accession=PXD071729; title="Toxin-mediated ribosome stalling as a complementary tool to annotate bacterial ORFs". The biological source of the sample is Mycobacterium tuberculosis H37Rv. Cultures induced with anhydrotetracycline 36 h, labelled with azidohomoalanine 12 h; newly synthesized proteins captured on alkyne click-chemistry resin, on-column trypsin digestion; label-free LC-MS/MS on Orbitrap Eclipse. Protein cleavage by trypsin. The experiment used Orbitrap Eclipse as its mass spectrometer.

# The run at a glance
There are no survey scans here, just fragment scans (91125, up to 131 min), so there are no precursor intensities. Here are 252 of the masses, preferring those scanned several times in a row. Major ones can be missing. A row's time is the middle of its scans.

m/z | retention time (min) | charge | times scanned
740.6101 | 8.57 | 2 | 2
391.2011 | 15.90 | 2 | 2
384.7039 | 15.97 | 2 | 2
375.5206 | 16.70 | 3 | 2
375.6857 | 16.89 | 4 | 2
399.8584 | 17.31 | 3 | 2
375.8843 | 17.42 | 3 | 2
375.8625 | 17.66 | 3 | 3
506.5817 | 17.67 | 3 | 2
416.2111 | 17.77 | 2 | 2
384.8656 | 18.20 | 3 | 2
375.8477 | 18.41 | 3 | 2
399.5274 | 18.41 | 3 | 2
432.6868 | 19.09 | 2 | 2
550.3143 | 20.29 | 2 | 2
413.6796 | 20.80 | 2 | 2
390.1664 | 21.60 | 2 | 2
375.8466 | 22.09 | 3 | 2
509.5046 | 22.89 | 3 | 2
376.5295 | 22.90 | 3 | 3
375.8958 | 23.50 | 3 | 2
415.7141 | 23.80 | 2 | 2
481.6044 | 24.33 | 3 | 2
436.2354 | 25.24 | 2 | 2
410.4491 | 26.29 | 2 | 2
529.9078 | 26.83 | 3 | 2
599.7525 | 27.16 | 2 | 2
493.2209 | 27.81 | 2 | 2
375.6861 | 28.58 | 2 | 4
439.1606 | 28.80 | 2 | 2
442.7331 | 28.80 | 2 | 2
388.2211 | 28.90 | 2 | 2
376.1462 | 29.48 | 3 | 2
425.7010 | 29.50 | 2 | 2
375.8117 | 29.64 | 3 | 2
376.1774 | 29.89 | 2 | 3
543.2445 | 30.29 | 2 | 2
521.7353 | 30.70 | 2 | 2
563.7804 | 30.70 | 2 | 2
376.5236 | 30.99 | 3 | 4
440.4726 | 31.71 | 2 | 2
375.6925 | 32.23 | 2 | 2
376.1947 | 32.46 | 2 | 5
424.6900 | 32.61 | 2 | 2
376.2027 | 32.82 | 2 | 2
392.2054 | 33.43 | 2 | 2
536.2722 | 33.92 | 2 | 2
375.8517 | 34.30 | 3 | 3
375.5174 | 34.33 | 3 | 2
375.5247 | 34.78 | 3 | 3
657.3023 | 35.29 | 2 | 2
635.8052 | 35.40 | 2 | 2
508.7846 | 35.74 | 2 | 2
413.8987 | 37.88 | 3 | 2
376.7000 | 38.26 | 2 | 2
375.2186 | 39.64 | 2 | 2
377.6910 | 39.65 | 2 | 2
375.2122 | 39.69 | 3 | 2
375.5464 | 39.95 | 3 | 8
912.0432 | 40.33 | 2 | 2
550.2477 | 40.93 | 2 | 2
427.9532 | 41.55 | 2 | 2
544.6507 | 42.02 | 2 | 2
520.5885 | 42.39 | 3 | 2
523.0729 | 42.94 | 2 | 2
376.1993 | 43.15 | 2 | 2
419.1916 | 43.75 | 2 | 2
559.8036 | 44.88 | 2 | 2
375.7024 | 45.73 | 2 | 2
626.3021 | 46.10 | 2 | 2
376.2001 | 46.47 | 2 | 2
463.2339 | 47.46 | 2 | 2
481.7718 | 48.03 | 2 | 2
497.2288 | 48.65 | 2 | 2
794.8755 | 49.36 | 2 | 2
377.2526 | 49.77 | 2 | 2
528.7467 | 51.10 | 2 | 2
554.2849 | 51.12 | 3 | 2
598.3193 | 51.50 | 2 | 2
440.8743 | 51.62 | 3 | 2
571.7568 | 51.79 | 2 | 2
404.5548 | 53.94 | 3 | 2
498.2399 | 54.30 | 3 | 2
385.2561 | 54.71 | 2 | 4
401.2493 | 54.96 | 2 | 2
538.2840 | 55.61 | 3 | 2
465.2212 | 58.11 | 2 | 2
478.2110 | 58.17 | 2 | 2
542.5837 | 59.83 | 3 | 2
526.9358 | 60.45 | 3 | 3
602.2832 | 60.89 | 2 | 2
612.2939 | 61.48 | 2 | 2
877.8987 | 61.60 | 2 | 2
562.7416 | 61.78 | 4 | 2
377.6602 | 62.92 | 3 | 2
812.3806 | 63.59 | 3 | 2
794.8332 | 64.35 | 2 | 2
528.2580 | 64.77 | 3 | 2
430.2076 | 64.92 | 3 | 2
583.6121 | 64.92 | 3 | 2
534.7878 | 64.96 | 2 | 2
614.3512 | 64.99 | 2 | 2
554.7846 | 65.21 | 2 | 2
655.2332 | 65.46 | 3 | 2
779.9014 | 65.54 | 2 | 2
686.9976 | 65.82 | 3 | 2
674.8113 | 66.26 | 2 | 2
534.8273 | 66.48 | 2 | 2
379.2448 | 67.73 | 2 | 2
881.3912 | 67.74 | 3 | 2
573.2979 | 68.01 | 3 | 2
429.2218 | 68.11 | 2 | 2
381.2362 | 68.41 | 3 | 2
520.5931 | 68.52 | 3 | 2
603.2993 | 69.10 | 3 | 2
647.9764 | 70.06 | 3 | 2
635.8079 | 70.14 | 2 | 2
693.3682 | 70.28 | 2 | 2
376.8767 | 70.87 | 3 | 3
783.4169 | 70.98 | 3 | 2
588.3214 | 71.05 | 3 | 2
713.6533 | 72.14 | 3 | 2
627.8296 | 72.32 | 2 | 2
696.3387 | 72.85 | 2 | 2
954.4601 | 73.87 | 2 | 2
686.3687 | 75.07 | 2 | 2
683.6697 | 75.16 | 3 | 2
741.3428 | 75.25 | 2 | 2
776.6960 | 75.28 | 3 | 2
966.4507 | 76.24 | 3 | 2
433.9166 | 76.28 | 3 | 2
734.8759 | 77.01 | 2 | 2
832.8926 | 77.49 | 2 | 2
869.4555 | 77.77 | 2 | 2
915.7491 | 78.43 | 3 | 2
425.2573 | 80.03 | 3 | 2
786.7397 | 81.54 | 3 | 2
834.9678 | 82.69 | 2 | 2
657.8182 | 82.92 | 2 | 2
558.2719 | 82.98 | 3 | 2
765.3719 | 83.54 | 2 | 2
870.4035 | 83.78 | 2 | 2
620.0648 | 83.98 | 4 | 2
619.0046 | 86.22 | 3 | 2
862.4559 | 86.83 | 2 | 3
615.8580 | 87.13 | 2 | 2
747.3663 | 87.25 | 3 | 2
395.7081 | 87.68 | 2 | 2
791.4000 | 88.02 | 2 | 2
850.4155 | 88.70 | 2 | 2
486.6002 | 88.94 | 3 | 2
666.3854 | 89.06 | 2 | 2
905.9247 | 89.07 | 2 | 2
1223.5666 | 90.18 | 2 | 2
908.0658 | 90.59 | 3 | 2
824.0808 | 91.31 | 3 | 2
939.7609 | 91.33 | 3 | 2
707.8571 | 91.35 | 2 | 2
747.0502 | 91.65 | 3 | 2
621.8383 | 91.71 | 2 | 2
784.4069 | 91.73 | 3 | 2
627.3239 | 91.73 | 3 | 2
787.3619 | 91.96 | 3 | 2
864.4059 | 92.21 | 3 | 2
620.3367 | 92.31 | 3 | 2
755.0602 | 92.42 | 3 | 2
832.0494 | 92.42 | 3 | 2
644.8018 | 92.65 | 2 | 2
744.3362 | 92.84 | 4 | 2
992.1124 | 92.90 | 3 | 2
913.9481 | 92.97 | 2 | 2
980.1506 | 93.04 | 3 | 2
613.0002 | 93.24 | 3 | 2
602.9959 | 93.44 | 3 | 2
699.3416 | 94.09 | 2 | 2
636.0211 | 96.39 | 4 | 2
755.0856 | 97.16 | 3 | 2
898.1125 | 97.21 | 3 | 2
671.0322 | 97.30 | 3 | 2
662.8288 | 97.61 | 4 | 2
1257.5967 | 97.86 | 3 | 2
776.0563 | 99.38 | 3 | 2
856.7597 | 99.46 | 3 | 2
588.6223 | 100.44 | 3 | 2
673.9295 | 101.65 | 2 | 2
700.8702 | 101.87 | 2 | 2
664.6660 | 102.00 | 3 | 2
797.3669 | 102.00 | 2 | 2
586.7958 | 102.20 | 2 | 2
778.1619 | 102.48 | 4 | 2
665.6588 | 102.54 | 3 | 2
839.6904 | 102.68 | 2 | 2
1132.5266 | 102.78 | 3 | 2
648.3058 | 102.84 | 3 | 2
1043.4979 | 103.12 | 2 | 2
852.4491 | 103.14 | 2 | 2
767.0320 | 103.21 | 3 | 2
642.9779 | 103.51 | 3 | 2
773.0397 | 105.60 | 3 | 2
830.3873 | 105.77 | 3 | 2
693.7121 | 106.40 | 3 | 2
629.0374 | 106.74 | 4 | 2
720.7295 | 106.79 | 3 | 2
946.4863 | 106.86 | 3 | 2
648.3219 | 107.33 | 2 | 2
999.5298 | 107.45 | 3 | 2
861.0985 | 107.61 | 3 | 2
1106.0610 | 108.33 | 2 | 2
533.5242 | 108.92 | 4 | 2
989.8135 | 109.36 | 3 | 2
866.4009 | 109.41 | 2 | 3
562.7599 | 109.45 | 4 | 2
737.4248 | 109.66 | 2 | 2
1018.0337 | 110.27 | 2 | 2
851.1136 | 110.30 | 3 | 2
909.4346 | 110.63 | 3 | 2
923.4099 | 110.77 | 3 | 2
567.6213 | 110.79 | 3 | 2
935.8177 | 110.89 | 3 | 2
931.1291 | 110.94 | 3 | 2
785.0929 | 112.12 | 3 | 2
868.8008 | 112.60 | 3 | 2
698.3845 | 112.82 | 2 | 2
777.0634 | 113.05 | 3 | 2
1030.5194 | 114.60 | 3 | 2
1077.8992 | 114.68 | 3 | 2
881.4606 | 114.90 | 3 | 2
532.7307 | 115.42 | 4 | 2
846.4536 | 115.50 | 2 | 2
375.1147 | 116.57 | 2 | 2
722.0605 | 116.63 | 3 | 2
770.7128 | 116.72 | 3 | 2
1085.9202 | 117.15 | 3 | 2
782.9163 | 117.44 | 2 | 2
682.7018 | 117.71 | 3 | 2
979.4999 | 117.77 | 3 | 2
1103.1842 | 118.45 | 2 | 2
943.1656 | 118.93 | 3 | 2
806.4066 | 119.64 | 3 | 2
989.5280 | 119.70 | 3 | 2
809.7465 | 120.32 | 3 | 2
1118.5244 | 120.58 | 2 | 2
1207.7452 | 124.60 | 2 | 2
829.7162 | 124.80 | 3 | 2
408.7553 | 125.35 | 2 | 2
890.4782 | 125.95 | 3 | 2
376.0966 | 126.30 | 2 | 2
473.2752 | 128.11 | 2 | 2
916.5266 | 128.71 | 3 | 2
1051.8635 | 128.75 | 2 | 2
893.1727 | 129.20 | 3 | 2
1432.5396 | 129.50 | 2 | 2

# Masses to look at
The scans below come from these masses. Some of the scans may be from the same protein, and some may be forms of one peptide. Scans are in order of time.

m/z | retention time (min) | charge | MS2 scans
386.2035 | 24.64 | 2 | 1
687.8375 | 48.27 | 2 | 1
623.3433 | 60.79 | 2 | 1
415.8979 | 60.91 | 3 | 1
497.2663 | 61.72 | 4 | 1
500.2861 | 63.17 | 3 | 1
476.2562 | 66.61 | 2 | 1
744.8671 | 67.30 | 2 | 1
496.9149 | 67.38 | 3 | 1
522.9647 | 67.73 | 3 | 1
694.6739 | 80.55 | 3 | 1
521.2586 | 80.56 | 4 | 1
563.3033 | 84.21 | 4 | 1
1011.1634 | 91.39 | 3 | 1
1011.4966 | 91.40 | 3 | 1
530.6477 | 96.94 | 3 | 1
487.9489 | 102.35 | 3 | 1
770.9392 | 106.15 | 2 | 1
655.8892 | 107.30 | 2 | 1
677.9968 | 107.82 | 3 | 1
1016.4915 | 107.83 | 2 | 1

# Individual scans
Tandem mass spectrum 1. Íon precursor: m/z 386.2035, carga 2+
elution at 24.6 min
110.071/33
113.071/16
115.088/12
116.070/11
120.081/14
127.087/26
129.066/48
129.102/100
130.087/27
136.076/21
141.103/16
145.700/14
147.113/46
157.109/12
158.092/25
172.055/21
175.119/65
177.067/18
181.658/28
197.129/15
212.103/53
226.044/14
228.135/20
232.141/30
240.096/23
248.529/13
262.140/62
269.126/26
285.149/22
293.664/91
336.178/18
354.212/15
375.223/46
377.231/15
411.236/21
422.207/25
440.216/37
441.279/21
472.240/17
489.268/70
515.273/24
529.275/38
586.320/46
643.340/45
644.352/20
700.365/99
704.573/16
Match: AGGPNLDK [almost certain, 99%]
Protein: Large ribosomal subunit protein bL9 (rplI, P9WH79)
Fragment ions: 129.102 is y1-H2O, 700.365 is y7, 293.664 is y5(2+), 489.268 is y4, 262.140 is y2, 212.103 is int(PN), 129.066 is b2, 147.113 is y1, 375.223 is y3, 586.320 is y5, 643.340 is y6, 440.216 is int(PNLD), 130.087 is y1-NH3, 269.126 is int(GPN), 158.092 is a3, 285.149 is y5-NH3(2+), 228.135 is int(NL), 472.240 is y4-NH3

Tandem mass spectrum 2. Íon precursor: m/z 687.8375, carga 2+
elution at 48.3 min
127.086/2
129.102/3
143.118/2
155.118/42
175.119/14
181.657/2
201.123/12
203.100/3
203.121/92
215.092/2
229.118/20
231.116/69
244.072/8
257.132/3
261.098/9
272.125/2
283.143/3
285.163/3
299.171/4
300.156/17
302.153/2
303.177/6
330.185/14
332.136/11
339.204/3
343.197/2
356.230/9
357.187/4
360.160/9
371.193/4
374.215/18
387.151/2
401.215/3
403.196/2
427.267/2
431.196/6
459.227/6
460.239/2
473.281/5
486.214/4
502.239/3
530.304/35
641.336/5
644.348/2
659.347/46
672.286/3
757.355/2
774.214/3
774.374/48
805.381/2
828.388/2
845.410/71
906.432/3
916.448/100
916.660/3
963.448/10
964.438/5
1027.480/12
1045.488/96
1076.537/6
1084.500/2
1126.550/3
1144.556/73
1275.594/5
Match: VMVEAADEGVAQR [almost certain, 99%]
Protein: Phosphoglucosamine mutase (glmM, P9WN41)
Fragment ions: 916.448 is y9, 1045.488 is y10, 203.121 is a2, 1144.556 is y11, 845.410 is y8, 231.116 is b2, 774.374 is y7, 659.347 is y6, 530.304 is y5, 229.118 is int(VE), 374.215 is y3, 300.156 is int(VEA), 175.119 is y1, 330.185 is b3, 201.123 is int(VE-CO), 1027.480 is y10-H2O, 360.160 is int(MVE), 431.196 is int(MVEA), 459.227 is b4, 303.177 is y2, 1275.594 is y12, 641.336 is y6-H2O, 473.281 is y4, 371.193 is int(VEAA), 357.187 is y3-NH3, 1126.550 is y11-H2O, 387.151 is int(EAAD), 272.125 is int(EAA), 828.388 is y8-NH3
Probable co-eluting peptide: GLQLGTGASQASER/2 at m/z 687.85, with 299.171 is b3, 805.381 is y8, 906.432 is y9, 963.448 is y10, 1076.537 is y11

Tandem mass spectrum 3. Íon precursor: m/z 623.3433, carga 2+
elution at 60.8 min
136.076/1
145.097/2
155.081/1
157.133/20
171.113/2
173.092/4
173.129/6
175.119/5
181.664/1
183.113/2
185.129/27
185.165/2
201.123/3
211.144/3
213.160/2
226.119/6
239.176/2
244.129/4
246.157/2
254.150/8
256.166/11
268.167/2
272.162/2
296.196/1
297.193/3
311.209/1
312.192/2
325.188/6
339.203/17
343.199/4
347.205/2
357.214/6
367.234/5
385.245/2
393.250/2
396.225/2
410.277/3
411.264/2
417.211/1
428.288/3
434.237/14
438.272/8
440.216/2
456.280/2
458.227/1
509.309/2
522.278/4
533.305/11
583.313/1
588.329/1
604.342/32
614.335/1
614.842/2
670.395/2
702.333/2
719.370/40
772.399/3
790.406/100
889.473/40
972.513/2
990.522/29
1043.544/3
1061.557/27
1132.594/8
Match: LAATVADAVSTAR [almost certain, 99%]
Protein: Phosphoglucosamine mutase (glmM, P9WN41)
Fragment ions: 790.406 is y8, 719.370 is y7, 889.473 is y9, 604.342 is y6, 990.522 is y10, 185.129 is b2, 1061.557 is y11, 157.133 is a2, 339.203 is b4-H2O, 434.237 is y4, 256.166 is b3, 533.305 is y5, 254.150 is int(ATV-H2O), 438.272 is b5-H2O, 1132.594 is y12, 357.214 is b4, 226.119 is int(AAT-H2O), 173.129 is int(TV-CO), 175.119 is y1, 173.092 is int(AT), 522.278 is y11-H2O(2+), 244.129 is int(AAT), 343.199 is int(AATV), 1043.544 is y11-H2O, 772.399 is y8-H2O, 201.123 is int(TV), 428.288 is a5, 347.205 is y3, 145.097 is int(AT-CO), 272.162 is int(ATV), 171.113 is int(VA), 509.309 is b6-H2O, 456.280 is b5, 183.113 is int(TV-H2O), 614.842 is parent-H2O(2+) isotope, 246.157 is y2, 972.513 is y10-H2O, 417.211 is y4-NH3, 155.081 is int(AT-H2O), 614.335 is parent-H2O(2+)

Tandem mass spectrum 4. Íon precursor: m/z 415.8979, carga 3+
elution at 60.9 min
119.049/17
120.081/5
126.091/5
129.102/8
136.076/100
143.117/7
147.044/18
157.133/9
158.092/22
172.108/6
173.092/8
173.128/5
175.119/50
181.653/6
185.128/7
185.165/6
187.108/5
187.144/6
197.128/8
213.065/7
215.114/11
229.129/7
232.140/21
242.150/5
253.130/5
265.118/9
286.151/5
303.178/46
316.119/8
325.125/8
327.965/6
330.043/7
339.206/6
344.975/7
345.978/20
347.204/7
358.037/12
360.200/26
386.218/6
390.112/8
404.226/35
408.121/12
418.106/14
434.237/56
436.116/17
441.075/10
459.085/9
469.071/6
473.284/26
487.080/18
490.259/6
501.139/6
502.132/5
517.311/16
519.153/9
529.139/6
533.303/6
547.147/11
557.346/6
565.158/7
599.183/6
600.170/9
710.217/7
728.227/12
The same neutral mass as scan 3, in a different charge state and at about the same time. The peaks in common include scan 3's b2, y1, y3, y4 and y5.
Match: LAATVADAVSTAR [highly likely, 90%]
Protein: Phosphoglucosamine mutase (glmM, P9WN41)
Fragment ions: 434.237 is y4, 175.119 is y1, 158.092 is y1-NH3, 157.133 is a2, 185.128 is b2, 347.204 is y3, 229.129 is y2-NH3, 339.206 is b4-H2O, 533.303 is y5

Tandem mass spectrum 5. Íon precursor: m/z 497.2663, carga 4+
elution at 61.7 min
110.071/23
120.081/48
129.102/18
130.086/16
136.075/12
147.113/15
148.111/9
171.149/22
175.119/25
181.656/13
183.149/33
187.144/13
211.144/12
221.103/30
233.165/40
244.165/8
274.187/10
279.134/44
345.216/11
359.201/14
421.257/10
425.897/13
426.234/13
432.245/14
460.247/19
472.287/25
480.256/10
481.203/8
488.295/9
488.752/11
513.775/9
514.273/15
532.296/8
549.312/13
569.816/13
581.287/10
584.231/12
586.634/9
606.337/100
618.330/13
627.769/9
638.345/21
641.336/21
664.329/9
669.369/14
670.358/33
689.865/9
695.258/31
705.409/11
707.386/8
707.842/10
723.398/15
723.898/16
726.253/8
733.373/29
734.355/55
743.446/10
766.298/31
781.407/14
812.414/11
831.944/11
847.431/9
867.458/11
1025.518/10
Match: PLNTDGIHLGRPPADSPTK [almost certain, 99%]
Protein: Probable lipase LipD (lipD, P95290)
Fragment ions: 183.149 is a2, 110.071 is immonium H, 638.345 is y12(2+), 129.102 is y1-H2O, 130.086 is y1-NH3, 723.898 is y14(2+) isotope, 723.398 is y14(2+), 147.113 is y1, 432.245 is y4, 569.816 is y11(2+), 426.234 is b4, 425.897 is y12(3+), 211.144 is b2, 812.414 is y8, 345.216 is y3

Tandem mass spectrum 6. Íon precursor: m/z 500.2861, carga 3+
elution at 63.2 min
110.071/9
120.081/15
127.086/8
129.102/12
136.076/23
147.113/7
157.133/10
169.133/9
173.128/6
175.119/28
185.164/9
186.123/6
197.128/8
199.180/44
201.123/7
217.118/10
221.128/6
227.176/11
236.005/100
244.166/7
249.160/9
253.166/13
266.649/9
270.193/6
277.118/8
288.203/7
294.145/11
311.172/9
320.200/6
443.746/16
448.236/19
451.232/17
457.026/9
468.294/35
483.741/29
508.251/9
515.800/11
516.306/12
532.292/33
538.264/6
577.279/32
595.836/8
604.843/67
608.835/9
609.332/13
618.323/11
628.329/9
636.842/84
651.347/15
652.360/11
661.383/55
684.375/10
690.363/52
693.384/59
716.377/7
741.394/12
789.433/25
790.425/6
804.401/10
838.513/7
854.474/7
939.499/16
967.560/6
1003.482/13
Match: ILLRPSGTEPM[Oxidation]IR [almost certain, 99%]
Protein: Phosphoglucosamine mutase (glmM, P9WN41)
Fragment ions: 636.842 is y11(2+), 604.843 is y11-CH4SO(2+), 693.384 is y12(2+), 661.383 is y12-CH4SO(2+), 199.180 is a2, 468.294 is y4-CH4SO, 532.292 is y4, 175.119 is y1, 1003.482 is y9, 227.176 is b2, 684.375 is y12-H2O(2+), 628.329 is y11-NH3(2+), 266.649 is y4(2+), 838.513 is b8, 288.203 is y2, 270.193 is y2-H2O, 967.560 is b9

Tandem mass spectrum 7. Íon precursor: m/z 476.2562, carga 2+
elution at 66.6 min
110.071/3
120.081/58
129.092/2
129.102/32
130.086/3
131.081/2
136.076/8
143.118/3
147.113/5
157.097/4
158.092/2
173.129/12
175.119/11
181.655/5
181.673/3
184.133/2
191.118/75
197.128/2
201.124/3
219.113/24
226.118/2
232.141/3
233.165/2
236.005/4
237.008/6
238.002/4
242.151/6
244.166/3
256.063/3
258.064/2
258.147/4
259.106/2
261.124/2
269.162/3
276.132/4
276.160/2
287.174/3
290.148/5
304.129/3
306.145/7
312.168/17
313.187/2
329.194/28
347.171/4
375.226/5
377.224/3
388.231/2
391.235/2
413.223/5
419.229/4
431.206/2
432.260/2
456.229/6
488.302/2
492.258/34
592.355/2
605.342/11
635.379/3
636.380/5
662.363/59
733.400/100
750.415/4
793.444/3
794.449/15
Match: AFAGLYPGR [almost certain, 99%]
Protein: Probable lipase LipD (lipD, P95290)
Fragment ions: 733.400 is y7, 191.118 is a2, 662.363 is y6, 120.081 is immonium F, 492.258 is y4, 329.194 is y3, 219.113 is b2, 312.168 is y3-NH3, 175.119 is y1, 605.342 is y5, 136.076 is immonium Y, 242.151 is int(AGL), 290.148 is b3, 347.171 is b4, 276.132 is int(FAG), 232.141 is y2, 158.092 is y1-NH3, 261.124 is int(YP)

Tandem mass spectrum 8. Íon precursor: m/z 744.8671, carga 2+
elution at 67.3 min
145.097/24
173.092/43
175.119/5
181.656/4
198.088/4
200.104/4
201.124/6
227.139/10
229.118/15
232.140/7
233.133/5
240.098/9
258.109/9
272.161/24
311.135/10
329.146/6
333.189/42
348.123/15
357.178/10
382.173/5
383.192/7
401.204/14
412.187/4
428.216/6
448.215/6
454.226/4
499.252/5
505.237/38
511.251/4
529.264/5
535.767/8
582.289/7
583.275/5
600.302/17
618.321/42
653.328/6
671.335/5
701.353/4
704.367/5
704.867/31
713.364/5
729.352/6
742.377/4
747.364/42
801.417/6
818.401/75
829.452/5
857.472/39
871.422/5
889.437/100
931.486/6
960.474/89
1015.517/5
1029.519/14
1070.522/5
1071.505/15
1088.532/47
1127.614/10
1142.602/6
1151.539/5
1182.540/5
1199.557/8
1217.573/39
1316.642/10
Match: TAVEQAAAELGDTGR [almost certain, 99%]
Protein: Phosphoglucosamine mutase (glmM, P9WN41)
Fragment ions: 889.437 is y9, 960.474 is y10, 818.401 is y8, 1088.532 is y11, 173.092 is b2, 333.189 is y3, 618.321 is y6, 747.364 is y7, 1217.573 is y12, 505.237 is y5, 272.161 is b3, 145.097 is a2, 600.302 is b6, 229.118 is int(VE), 1071.505 is y11-NH3, 401.204 is b4, 357.178 is int(VEQ), 1316.642 is y13, 311.135 is int(EQA-H2O), 240.098 is int(EQ-H2O), 258.109 is int(EQ), 1199.557 is y12-H2O, 535.767 is y11-H2O(2+), 383.192 is b4-H2O, 232.140 is y2, 582.289 is b6-H2O, 448.215 is y4, 201.124 is int(VE-CO), 653.328 is b7-H2O, 329.146 is int(EQA), 729.352 is y7-H2O, 428.216 is int(AVEQ), 671.335 is b7, 529.264 is b5, 871.422 is b9, 1070.522 is y11-H2O, 583.275 is b6-NH3, 175.119 is y1, 742.377 is b8, 511.251 is b5-H2O, 200.104 is int(QA)

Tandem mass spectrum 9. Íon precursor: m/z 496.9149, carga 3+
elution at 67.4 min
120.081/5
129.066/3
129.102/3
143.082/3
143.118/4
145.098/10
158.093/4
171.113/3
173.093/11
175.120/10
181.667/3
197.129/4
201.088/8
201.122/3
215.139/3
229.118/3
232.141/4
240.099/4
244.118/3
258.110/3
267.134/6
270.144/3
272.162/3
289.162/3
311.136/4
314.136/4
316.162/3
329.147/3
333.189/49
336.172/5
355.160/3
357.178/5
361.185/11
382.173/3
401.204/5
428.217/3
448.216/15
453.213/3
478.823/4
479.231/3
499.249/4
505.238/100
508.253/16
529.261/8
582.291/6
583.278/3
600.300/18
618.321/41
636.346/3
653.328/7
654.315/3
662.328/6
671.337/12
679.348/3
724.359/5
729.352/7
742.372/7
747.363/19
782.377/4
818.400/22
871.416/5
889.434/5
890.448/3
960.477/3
The same neutral mass as scan 8, at another charge and at about the same time. Shared peaks include that scan's y3, y4, y5, y6, y7, y8, y9 and y10.
Match: TAVEQAAAELGDTGR [almost certain, 99%]
Protein: Phosphoglucosamine mutase (glmM, P9WN41)
Fragment ions: 505.238 is y5, 333.189 is y3, 618.321 is y6, 818.400 is y8, 747.363 is y7, 600.300 is b6, 448.216 is y4, 671.337 is b7, 173.093 is b2, 145.098 is a2, 175.120 is y1, 201.088 is int(AE), 529.261 is b5, 742.372 is b8, 653.328 is b7-H2O, 729.352 is y7-H2O, 582.291 is b6-H2O, 889.434 is y9, 357.178 is int(VEQ), 871.416 is b9, 401.204 is b4, 724.359 is b8-H2O, 232.141 is y2, 158.093 is y1-NH3, 143.118 is int(AV-CO), 240.099 is int(EQ-H2O), 311.136 is int(EQA-H2O), 316.162 is y3-NH3, 428.217 is int(AVEQ), 583.278 is b6-NH3, 201.122 is int(VE-CO), 229.118 is int(VE), 272.162 is b3, 171.113 is int(AV), 258.110 is int(EQ), 329.147 is int(EQA), 654.315 is b7-NH3, 143.082 is int(AA), 244.118 is y5-H2O(2+), 960.477 is y10

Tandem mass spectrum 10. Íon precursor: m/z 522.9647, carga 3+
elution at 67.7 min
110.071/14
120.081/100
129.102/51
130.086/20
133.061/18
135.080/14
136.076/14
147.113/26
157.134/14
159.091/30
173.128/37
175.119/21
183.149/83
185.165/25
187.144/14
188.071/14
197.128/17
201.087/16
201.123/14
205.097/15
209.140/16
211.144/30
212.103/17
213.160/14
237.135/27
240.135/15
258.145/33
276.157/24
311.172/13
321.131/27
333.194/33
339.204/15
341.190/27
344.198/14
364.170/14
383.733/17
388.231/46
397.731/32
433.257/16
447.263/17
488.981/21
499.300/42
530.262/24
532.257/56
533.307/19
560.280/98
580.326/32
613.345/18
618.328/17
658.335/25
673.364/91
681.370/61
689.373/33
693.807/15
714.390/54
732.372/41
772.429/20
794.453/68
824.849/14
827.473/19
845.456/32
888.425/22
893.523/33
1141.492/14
Match: IRPGEQLVLGDGVGR via the M+1 peak [highly likely, 90%]
Protein: Ribosomal RNA small subunit methyltransferase E (rsmE, P9WGX1)
Fragment ions: 560.280 is y6, 673.364 is y7, 794.453 is b7, 681.370 is b6, 388.231 is y4, 893.523 is b8, 397.731 is b7(2+), 341.190 is b6(2+), 175.119 is y1, 772.429 is y8, 447.263 is b8(2+)

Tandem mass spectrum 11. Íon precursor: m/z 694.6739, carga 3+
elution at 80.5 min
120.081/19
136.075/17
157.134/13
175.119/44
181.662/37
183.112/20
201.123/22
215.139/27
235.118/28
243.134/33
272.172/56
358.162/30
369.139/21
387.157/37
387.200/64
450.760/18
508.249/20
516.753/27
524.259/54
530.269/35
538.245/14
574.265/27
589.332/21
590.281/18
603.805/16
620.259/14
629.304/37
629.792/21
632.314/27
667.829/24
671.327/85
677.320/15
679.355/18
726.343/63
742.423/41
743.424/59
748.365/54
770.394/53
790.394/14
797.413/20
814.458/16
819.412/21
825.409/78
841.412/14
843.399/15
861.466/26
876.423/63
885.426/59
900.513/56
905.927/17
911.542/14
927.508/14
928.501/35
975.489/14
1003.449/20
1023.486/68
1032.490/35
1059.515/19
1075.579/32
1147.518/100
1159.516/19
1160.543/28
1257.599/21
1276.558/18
Match: RDDPLEVPHFGAPYSEPR [almost certain, 99%]
Protein: Probable lipase LipD (lipD, P95290)
Fragment ions: 825.409 is b7, 1023.486 is y9, 876.423 is y8, 726.343 is b6, 272.172 is y2, 748.365 is y6, 175.119 is y1, 629.304 is y11(2+), 387.157 is b3, 530.269 is b9(2+), 1160.543 is y10, 632.314 is b11(2+), 667.829 is b12(2+), 1257.599 is y11, 819.412 is y7, 797.413 is a7, 120.081 is immonium F, 1059.515 is b9, 905.927 is b16(2+), 136.075 is immonium Y, 603.805 is b10(2+), 841.412 is b15(2+)
Probable co-eluting peptide: LEDFDVFHPDR/2 at m/z 695.33, with 243.134 is b2, 358.162 is b3, 387.200 is y3, 524.259 is y4, 620.259 is b5, 671.327 is y5, 770.394 is y6, 885.426 is y7, 1003.449 is b8, 1032.490 is y8, 1147.518 is y9, 1276.558 is y10

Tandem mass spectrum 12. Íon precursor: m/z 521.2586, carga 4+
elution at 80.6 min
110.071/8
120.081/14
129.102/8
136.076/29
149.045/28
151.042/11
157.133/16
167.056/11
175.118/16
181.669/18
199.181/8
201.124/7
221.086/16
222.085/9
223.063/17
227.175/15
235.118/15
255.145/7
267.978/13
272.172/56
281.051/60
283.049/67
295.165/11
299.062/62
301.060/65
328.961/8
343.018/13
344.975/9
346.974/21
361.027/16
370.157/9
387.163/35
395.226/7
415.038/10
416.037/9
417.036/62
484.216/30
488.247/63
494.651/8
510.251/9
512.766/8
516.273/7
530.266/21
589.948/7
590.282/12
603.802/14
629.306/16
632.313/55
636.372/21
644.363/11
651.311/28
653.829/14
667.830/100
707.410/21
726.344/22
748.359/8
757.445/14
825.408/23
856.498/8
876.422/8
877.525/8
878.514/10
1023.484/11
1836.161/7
Same neutral mass as scan 11, at another charge and at about the same time. Shared peaks include that scan's b11(2+), b12(2+), y1, y2, y6, y8, y9 and y11(2+).
Match: RDDPLEVPHFGAPYSEPR [almost certain, 99%]
Protein: Probable lipase LipD (lipD, P95290)
Fragment ions: 667.830 is b12(2+), 488.247 is y4, 272.172 is y2, 632.313 is b11(2+), 387.163 is b3, 484.216 is b4, 136.076 is immonium Y, 651.311 is y5, 825.408 is b7, 726.344 is b6, 530.266 is b9(2+), 629.306 is y11(2+), 175.118 is y1, 235.118 is int(PH), 603.802 is b10(2+), 120.081 is immonium F, 1023.484 is y9, 510.251 is int(PHFGA), 876.422 is y8, 110.071 is immonium H, 748.359 is y6, 255.145 is y2-NH3

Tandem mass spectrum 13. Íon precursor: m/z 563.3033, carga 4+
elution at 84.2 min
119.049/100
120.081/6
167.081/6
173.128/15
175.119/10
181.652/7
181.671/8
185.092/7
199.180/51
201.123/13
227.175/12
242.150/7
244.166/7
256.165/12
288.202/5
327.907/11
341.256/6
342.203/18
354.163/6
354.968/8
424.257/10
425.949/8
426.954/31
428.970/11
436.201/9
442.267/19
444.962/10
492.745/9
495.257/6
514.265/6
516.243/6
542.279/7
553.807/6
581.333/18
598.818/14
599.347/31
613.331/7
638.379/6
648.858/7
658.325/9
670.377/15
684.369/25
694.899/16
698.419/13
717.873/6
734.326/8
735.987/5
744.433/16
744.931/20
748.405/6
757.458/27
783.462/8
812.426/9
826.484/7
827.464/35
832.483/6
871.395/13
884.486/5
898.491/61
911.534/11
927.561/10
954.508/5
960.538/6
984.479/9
Match: VREEVAAGAAVLVLHEEATER via the M+1 peak [almost certain, 99%]
Protein: Ribosomal RNA small subunit methyltransferase E (rsmE, P9WGX1)
Fragment ions: 684.369 is b6, 598.818 is y10(2+), 871.395 is y7, 175.119 is y1, 812.426 is b8, 436.201 is y7(2+), 492.745 is y8(2+), 984.479 is y8, 734.326 is y6, 542.279 is y9(2+), 613.331 is b5, 514.265 is b4, 120.081 is b2-NH3(2+), 954.508 is b10

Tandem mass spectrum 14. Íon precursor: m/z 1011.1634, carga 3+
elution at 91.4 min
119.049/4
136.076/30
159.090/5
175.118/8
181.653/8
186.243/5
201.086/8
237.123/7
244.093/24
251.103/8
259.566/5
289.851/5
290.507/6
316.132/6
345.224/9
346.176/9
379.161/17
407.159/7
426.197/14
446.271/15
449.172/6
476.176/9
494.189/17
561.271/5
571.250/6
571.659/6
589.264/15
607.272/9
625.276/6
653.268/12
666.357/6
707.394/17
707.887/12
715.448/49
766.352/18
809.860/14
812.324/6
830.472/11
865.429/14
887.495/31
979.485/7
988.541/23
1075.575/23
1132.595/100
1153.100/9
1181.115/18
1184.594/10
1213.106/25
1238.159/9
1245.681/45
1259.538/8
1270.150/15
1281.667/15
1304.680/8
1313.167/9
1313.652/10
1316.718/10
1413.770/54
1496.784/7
Match: AGDYSLGGEQSGHIVM[Oxidation]PALGSTGDGIVTGLR [almost certain, 99%]
Protein: Phosphoglucosamine mutase (glmM, P9WN41)
Fragment ions: 1132.595 is y12, 1413.770 is y15, 715.448 is y7, 1245.681 is y13, 887.495 is y9, 136.076 is immonium Y, 1213.106 is y25(2+), 244.093 is b3, 1075.575 is y11, 988.541 is y10, 1181.115 is y25-CH4SO(2+), 494.189 is b5, 707.394 is y15(2+), 379.161 is a4, 446.271 is y4, 589.264 is b6-H2O, 809.860 is b16(2+), 830.472 is y8, 1184.594 is y24(2+), 1316.718 is y14, 607.272 is b6, 476.176 is b5-H2O, 345.224 is y3, 1313.167 is y27(2+), 175.118 is y1, 251.103 is int(YS), 1259.538 is b13, 407.159 is b4, 316.132 is int(M[Oxidation]PA)

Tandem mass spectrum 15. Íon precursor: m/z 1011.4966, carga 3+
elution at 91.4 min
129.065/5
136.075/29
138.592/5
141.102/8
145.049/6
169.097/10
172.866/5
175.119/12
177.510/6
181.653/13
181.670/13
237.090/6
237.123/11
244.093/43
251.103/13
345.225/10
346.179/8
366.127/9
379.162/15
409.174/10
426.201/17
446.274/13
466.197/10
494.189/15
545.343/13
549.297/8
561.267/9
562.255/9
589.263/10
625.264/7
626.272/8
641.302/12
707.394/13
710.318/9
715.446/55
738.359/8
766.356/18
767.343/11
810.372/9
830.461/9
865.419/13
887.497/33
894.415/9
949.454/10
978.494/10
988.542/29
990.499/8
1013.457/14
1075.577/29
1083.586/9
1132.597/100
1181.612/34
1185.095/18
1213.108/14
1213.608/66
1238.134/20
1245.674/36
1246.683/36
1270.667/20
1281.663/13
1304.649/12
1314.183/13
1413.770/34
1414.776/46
Match: AGDYSLGGEQ[Deamidated]SGHIVM[Oxidation]PALGSTGDGIVTGLR [about even, 45%]; AGDYSLGGEQSGHIVM[Oxidation]PALGSTGDGIVTGLR via the M+1 peak [about even, 45%]
Either deamidation, or the instrument picked a heavier isotope.
Protein: Phosphoglucosamine mutase (glmM, P9WN41)
Fragment ions, assuming the first: 1132.597 is y12, 1213.608 is y25(2+), 715.446 is y7, 1414.776 is y15 isotope, 244.093 is b3, 1246.683 is y13 isotope, 1245.674 is y13, 1181.612 is y25-CH4SO(2+), 1413.770 is y15, 887.497 is y9, 136.075 is immonium Y, 1075.577 is y11, 988.542 is y10, 1185.095 is y24(2+), 494.189 is b5, 446.274 is y4, 707.394 is y15(2+), 545.343 is y5, 251.103 is int(YS), 175.119 is y1, 1304.649 is y27-H2O(2+), 345.225 is y3, 169.097 is int(PA), 466.197 is a5, 589.263 is b6-H2O, 366.127 is int(DYS), 141.102 is int(PA-CO), 129.065 is b2

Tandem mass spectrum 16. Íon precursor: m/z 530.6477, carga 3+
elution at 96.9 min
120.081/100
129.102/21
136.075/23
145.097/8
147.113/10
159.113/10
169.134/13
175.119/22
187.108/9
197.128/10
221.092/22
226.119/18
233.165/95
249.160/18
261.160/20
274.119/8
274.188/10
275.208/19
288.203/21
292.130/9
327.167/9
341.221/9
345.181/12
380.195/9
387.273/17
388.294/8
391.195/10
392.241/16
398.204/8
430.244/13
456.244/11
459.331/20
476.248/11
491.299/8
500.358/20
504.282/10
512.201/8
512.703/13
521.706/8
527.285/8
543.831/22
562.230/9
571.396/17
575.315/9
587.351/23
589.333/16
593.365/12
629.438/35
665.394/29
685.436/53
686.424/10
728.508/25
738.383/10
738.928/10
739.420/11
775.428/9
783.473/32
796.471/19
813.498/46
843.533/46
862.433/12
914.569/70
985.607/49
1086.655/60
Match: LFGSVTAADVVAAIKK [almost certain, 99%]
Protein: Large ribosomal subunit protein bL9 (rplI, P9WH79)
Fragment ions: 120.081 is immonium F, 233.165 is a2, 914.569 is y9, 1086.655 is y11, 985.607 is y10, 843.533 is y8, 629.438 is y6, 665.394 is y14(2+), 728.508 is y7, 543.831 is y11(2+), 129.102 is y1-H2O, 261.160 is b2, 459.331 is y4, 275.208 is y2, 345.181 is int(GSVT), 862.433 is b9, 593.365 is y12(2+), 738.928 is y15(2+), 504.282 is b5, 159.113 is int(SV-CO), 147.113 is y1, 292.130 is int(FGS), 187.108 is int(SV), 341.221 is int(VVAA), 274.119 is int(FGS-H2O), 388.294 is y3

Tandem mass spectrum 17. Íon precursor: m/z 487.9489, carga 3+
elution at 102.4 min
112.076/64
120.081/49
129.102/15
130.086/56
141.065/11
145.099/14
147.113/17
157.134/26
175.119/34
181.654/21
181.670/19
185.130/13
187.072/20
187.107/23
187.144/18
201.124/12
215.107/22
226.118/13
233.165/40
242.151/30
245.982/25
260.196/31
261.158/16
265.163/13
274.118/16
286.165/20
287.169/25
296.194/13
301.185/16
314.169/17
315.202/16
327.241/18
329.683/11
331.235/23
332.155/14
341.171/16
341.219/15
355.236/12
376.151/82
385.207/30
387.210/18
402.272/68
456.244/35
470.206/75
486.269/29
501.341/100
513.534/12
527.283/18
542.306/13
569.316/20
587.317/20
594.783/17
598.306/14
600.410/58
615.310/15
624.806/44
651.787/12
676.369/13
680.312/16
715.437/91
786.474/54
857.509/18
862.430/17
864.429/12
Relative to scan 16, this peptide measures about 128.10 Da lighter. Recurring here: scan 16's b2, b9 and y1. Moved by the same mass: that scan's y3 to 260.196 (y2 here), y4 to 331.235 (y3 here), y6 to 501.341 (y5 here), y7 to 600.410 (y6 here), y8 to 715.437 (y7 here).
Match: LFGSVTAADVVAAIK [almost certain, 99%]
Protein: Large ribosomal subunit protein bL9 (rplI, P9WH79)
Fragment ions: 501.341 is y5, 715.437 is y7, 402.272 is y4, 600.410 is y6, 130.086 is y1-NH3, 786.474 is y8, 120.081 is immonium F, 233.165 is a2, 260.196 is y2, 242.151 is int(VAA), 385.207 is int(ADVV), 486.269 is b5-H2O, 157.134 is int(AI-CO), 331.235 is y3, 187.107 is int(SV), 587.317 is b6-H2O, 187.072 is int(AD), 857.509 is y9, 862.430 is b9, 147.113 is y1, 261.158 is b2, 129.102 is y1-H2O, 341.219 is int(VVAA), 185.130 is int(AI), 676.369 is b7, 201.124 is int(VT), 355.236 is int(VAAI)

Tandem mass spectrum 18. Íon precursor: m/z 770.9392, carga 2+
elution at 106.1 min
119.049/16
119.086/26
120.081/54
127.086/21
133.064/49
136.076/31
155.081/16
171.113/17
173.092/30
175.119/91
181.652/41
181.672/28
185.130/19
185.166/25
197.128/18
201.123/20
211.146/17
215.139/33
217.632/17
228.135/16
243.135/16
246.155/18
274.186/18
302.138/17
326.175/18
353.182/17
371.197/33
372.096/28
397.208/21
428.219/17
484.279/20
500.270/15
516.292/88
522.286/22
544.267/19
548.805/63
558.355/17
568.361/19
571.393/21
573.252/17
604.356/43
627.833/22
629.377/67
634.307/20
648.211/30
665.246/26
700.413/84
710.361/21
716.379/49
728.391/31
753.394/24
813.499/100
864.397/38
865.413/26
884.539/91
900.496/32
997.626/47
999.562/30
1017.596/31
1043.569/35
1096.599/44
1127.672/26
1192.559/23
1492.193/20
Match: ELTAELALALGAAAAR [almost certain, 99%]
Protein: Phosphoglucosamine mutase (glmM, P9WN41)
Fragment ions: 813.499 is y9, 175.119 is y1, 884.539 is y10, 516.292 is y6, 700.413 is y8, 629.377 is y7, 997.626 is y11, 215.139 is a2, 728.391 is b7, 397.208 is b4-H2O, 544.267 is b5, 326.175 is b3-H2O, 246.155 is y2, 302.138 is int(TAE), 243.135 is b2

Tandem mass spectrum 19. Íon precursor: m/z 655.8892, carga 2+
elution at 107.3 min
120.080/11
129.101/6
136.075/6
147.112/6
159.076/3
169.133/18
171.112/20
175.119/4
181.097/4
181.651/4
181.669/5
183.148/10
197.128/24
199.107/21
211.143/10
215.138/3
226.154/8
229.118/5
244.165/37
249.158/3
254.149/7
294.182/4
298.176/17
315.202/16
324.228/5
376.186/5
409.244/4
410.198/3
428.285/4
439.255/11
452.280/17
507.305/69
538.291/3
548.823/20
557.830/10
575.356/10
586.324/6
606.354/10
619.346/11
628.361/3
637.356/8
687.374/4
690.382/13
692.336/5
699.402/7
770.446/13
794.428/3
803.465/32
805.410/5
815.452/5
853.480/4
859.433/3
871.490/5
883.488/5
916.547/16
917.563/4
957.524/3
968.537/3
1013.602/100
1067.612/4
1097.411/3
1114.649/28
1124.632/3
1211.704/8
Match: VPTPLLDFIAPK [almost certain, 99%]
Protein: Probable lipase LipD (lipD, P95290)
Fragment ions: 1013.602 is y9, 507.305 is y9(2+), 244.165 is y2, 803.465 is y7, 1114.649 is y10, 197.128 is b2, 199.107 is int(PT), 171.112 is int(PT-CO), 548.823 is y10-H2O(2+), 169.133 is a2, 298.176 is b3, 916.547 is y8, 315.202 is y3, 690.382 is y6, 439.255 is int(PLLD), 120.080 is immonium F, 183.148 is int(PL-CO), 606.354 is y11(2+), 575.356 is y5, 557.830 is y10(2+), 211.143 is int(PL), 637.356 is int(PTPLLD), 1211.704 is y11, 226.154 is y2-H2O, 699.402 is int(PLLDFI), 129.101 is y1-H2O, 147.112 is y1, 586.324 is int(PLLDF), 229.118 is int(LD), 324.228 is int(PLL), 883.488 is b8, 376.186 is int(LDF), 1067.612 is b10, 181.097 is int(PT-H2O), 409.244 is int(PTPL), 428.285 is y4

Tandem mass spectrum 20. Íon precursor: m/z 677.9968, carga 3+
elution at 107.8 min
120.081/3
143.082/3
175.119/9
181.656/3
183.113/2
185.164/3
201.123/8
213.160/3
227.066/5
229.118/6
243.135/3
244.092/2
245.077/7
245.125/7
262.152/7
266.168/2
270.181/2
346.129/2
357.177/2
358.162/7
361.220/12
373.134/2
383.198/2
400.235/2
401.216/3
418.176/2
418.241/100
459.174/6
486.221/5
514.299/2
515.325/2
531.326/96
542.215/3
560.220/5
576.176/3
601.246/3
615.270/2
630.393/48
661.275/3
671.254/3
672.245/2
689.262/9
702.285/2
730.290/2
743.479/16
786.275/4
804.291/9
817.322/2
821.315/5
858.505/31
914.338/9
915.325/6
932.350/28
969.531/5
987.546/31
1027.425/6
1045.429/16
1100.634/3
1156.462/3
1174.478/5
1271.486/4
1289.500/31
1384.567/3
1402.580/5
Match: LDDDTEDQIEDLVLGVSR [almost certain, 99%]
Protein: Phosphoglucosamine mutase (glmM, P9WN41)
Fragment ions: 418.241 is y4, 531.326 is y5, 630.393 is y6, 1289.500 is b11, 858.505 is y8, 987.546 is y9, 932.350 is b8, 743.479 is y7, 1045.429 is b9, 361.220 is y3, 804.291 is b7, 689.262 is b6, 175.119 is y1, 914.338 is b8-H2O, 201.123 is a2, 262.152 is y2, 245.077 is int(ED), 358.162 is int(IED), 245.125 is y2-NH3, 915.325 is b8-NH3, 1027.425 is b9-H2O, 229.118 is b2, 459.174 is b4, 560.220 is b5, 1402.580 is b12, 1174.478 is b10, 486.221 is int(EDQI), 969.531 is y9-H2O, 227.066 is int(ED-H2O), 1271.486 is b11-H2O, 786.275 is b7-H2O, 1384.567 is b12-H2O, 1100.634 is y10, 1156.462 is b10-H2O, 185.164 is int(LV-CO), 671.254 is b6-H2O, 243.135 is int(IE), 401.216 is y4-NH3, 213.160 is int(LV), 542.215 is b5-H2O, 357.177 is int(DQI), 244.092 is int(DQ), 266.168 is y5(2+), 270.181 is int(VLG), 373.134 is int(EDQ), 514.299 is y5-NH3, 400.235 is y4-H2O

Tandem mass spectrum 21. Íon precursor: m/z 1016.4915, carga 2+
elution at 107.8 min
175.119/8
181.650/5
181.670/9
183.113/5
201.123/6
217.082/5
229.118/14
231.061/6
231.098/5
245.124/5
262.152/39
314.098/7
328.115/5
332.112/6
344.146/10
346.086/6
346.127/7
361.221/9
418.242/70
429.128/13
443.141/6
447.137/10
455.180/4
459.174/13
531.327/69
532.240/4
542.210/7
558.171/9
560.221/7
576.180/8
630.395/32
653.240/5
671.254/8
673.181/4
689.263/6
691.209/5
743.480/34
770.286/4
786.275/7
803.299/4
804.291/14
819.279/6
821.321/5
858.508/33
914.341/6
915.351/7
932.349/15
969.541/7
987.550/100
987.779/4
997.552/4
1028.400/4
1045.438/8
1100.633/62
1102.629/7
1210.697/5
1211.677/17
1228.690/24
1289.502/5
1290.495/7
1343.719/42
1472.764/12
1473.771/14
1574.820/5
The same neutral mass as scan 20, in a different charge state and at about the same time. Shared peaks include scan 20's y3, y4, y5, y6, y7, y8, y9 and y10.
Match: LDDDTEDQIEDLVLGVSR [almost certain, 99%]
Protein: Phosphoglucosamine mutase (glmM, P9WN41)
Fragment ions: 987.550 is y9, 418.242 is y4, 531.327 is y5, 1100.633 is y10, 1343.719 is y12, 262.152 is y2, 743.480 is y7, 858.508 is y8, 630.395 is y6, 1228.690 is y11, 1211.677 is y11-NH3, 932.349 is b8, 1473.771 is y13 isotope, 804.291 is b7, 229.118 is b2, 459.174 is b4, 1472.764 is y13, 447.137 is int(DDDT), 344.146 is b3, 361.221 is y3, 671.254 is b6-H2O, 175.119 is y1, 1045.438 is b9, 560.221 is b5, 542.210 is b5-H2O, 346.127 is int(DTE), 786.275 is b7-H2O, 969.541 is y9-H2O, 1290.495 is b11 isotope, 314.098 is int(DDT-H2O), 332.112 is int(DDT), 231.061 is int(DD), 201.123 is a2, 689.263 is b6, 914.341 is b8-H2O, 346.086 is int(DDD), 245.124 is y2-NH3, 328.115 is int(DTE-H2O), 231.098 is int(TE), 1289.502 is b11, 217.082 is int(DT), 1028.400 is b9-NH3

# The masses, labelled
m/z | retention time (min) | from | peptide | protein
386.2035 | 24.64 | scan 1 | AGGPNLDK | rplI
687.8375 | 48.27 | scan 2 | VMVEAADEGVAQR | glmM
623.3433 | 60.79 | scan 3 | LAATVADAVSTAR | glmM
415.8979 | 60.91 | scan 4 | LAATVADAVSTAR | glmM
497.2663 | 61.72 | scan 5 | PLNTDGIHLGRPPADSPTK | lipD
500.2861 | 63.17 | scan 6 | ILLRPSGTEPM[Oxidation]IR | glmM
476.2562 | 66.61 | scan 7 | AFAGLYPGR | lipD
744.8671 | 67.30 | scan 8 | TAVEQAAAELGDTGR | glmM
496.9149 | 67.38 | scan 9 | TAVEQAAAELGDTGR | glmM
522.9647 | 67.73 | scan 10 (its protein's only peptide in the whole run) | IRPGEQLVLGDGVGR via the M+1 peak | rsmE (rests on one peptide)
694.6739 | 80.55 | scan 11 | RDDPLEVPHFGAPYSEPR | lipD
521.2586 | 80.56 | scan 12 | RDDPLEVPHFGAPYSEPR | lipD
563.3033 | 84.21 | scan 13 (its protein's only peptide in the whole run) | VREEVAAGAAVLVLHEEATER via the M+1 peak | rsmE (rests on one peptide)
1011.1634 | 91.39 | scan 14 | AGDYSLGGEQSGHIVM[Oxidation]PALGSTGDGIVTGLR | glmM
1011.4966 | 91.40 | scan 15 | AGDYSLGGEQ[Deamidated]SGHIVM[Oxidation]PALGSTGDGIVTGLR (uncertain) | glmM
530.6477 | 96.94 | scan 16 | LFGSVTAADVVAAIKK | rplI
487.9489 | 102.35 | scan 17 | LFGSVTAADVVAAIK | rplI
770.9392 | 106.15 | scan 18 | ELTAELALALGAAAAR | glmM
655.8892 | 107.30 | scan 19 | VPTPLLDFIAPK | lipD
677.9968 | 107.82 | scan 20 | LDDDTEDQIEDLVLGVSR | glmM
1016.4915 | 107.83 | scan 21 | LDDDTEDQIEDLVLGVSR | glmM

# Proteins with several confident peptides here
- Scans 1, 16 and 17: 3 peptides of Large ribosomal subunit protein bL9 (rplI, P9WH79). These scans cover residues 91-114 of its 152 residues.
- Scans 2, 3, 4, 6, 8, 9, 14, 15, 18, 20 and 21: 7 peptides of Phosphoglucosamine mutase (glmM, P9WN41). These scans cover residues 17-32, 121-138, 320-350 and 395-448 of its 448 residues.
- Scans 5, 7, 11, 12 and 19: 4 peptides of Probable lipase LipD (lipD, P95290). These scans cover residues 52-60, 221-239, 250-261 and 421-438 of its 446 residues.
- Scans 10 and 13: 2 peptides of Ribosomal RNA small subunit methyltransferase E (rsmE, P9WGX1). These scans cover residues 34-48 and 162-182 of its 262 residues.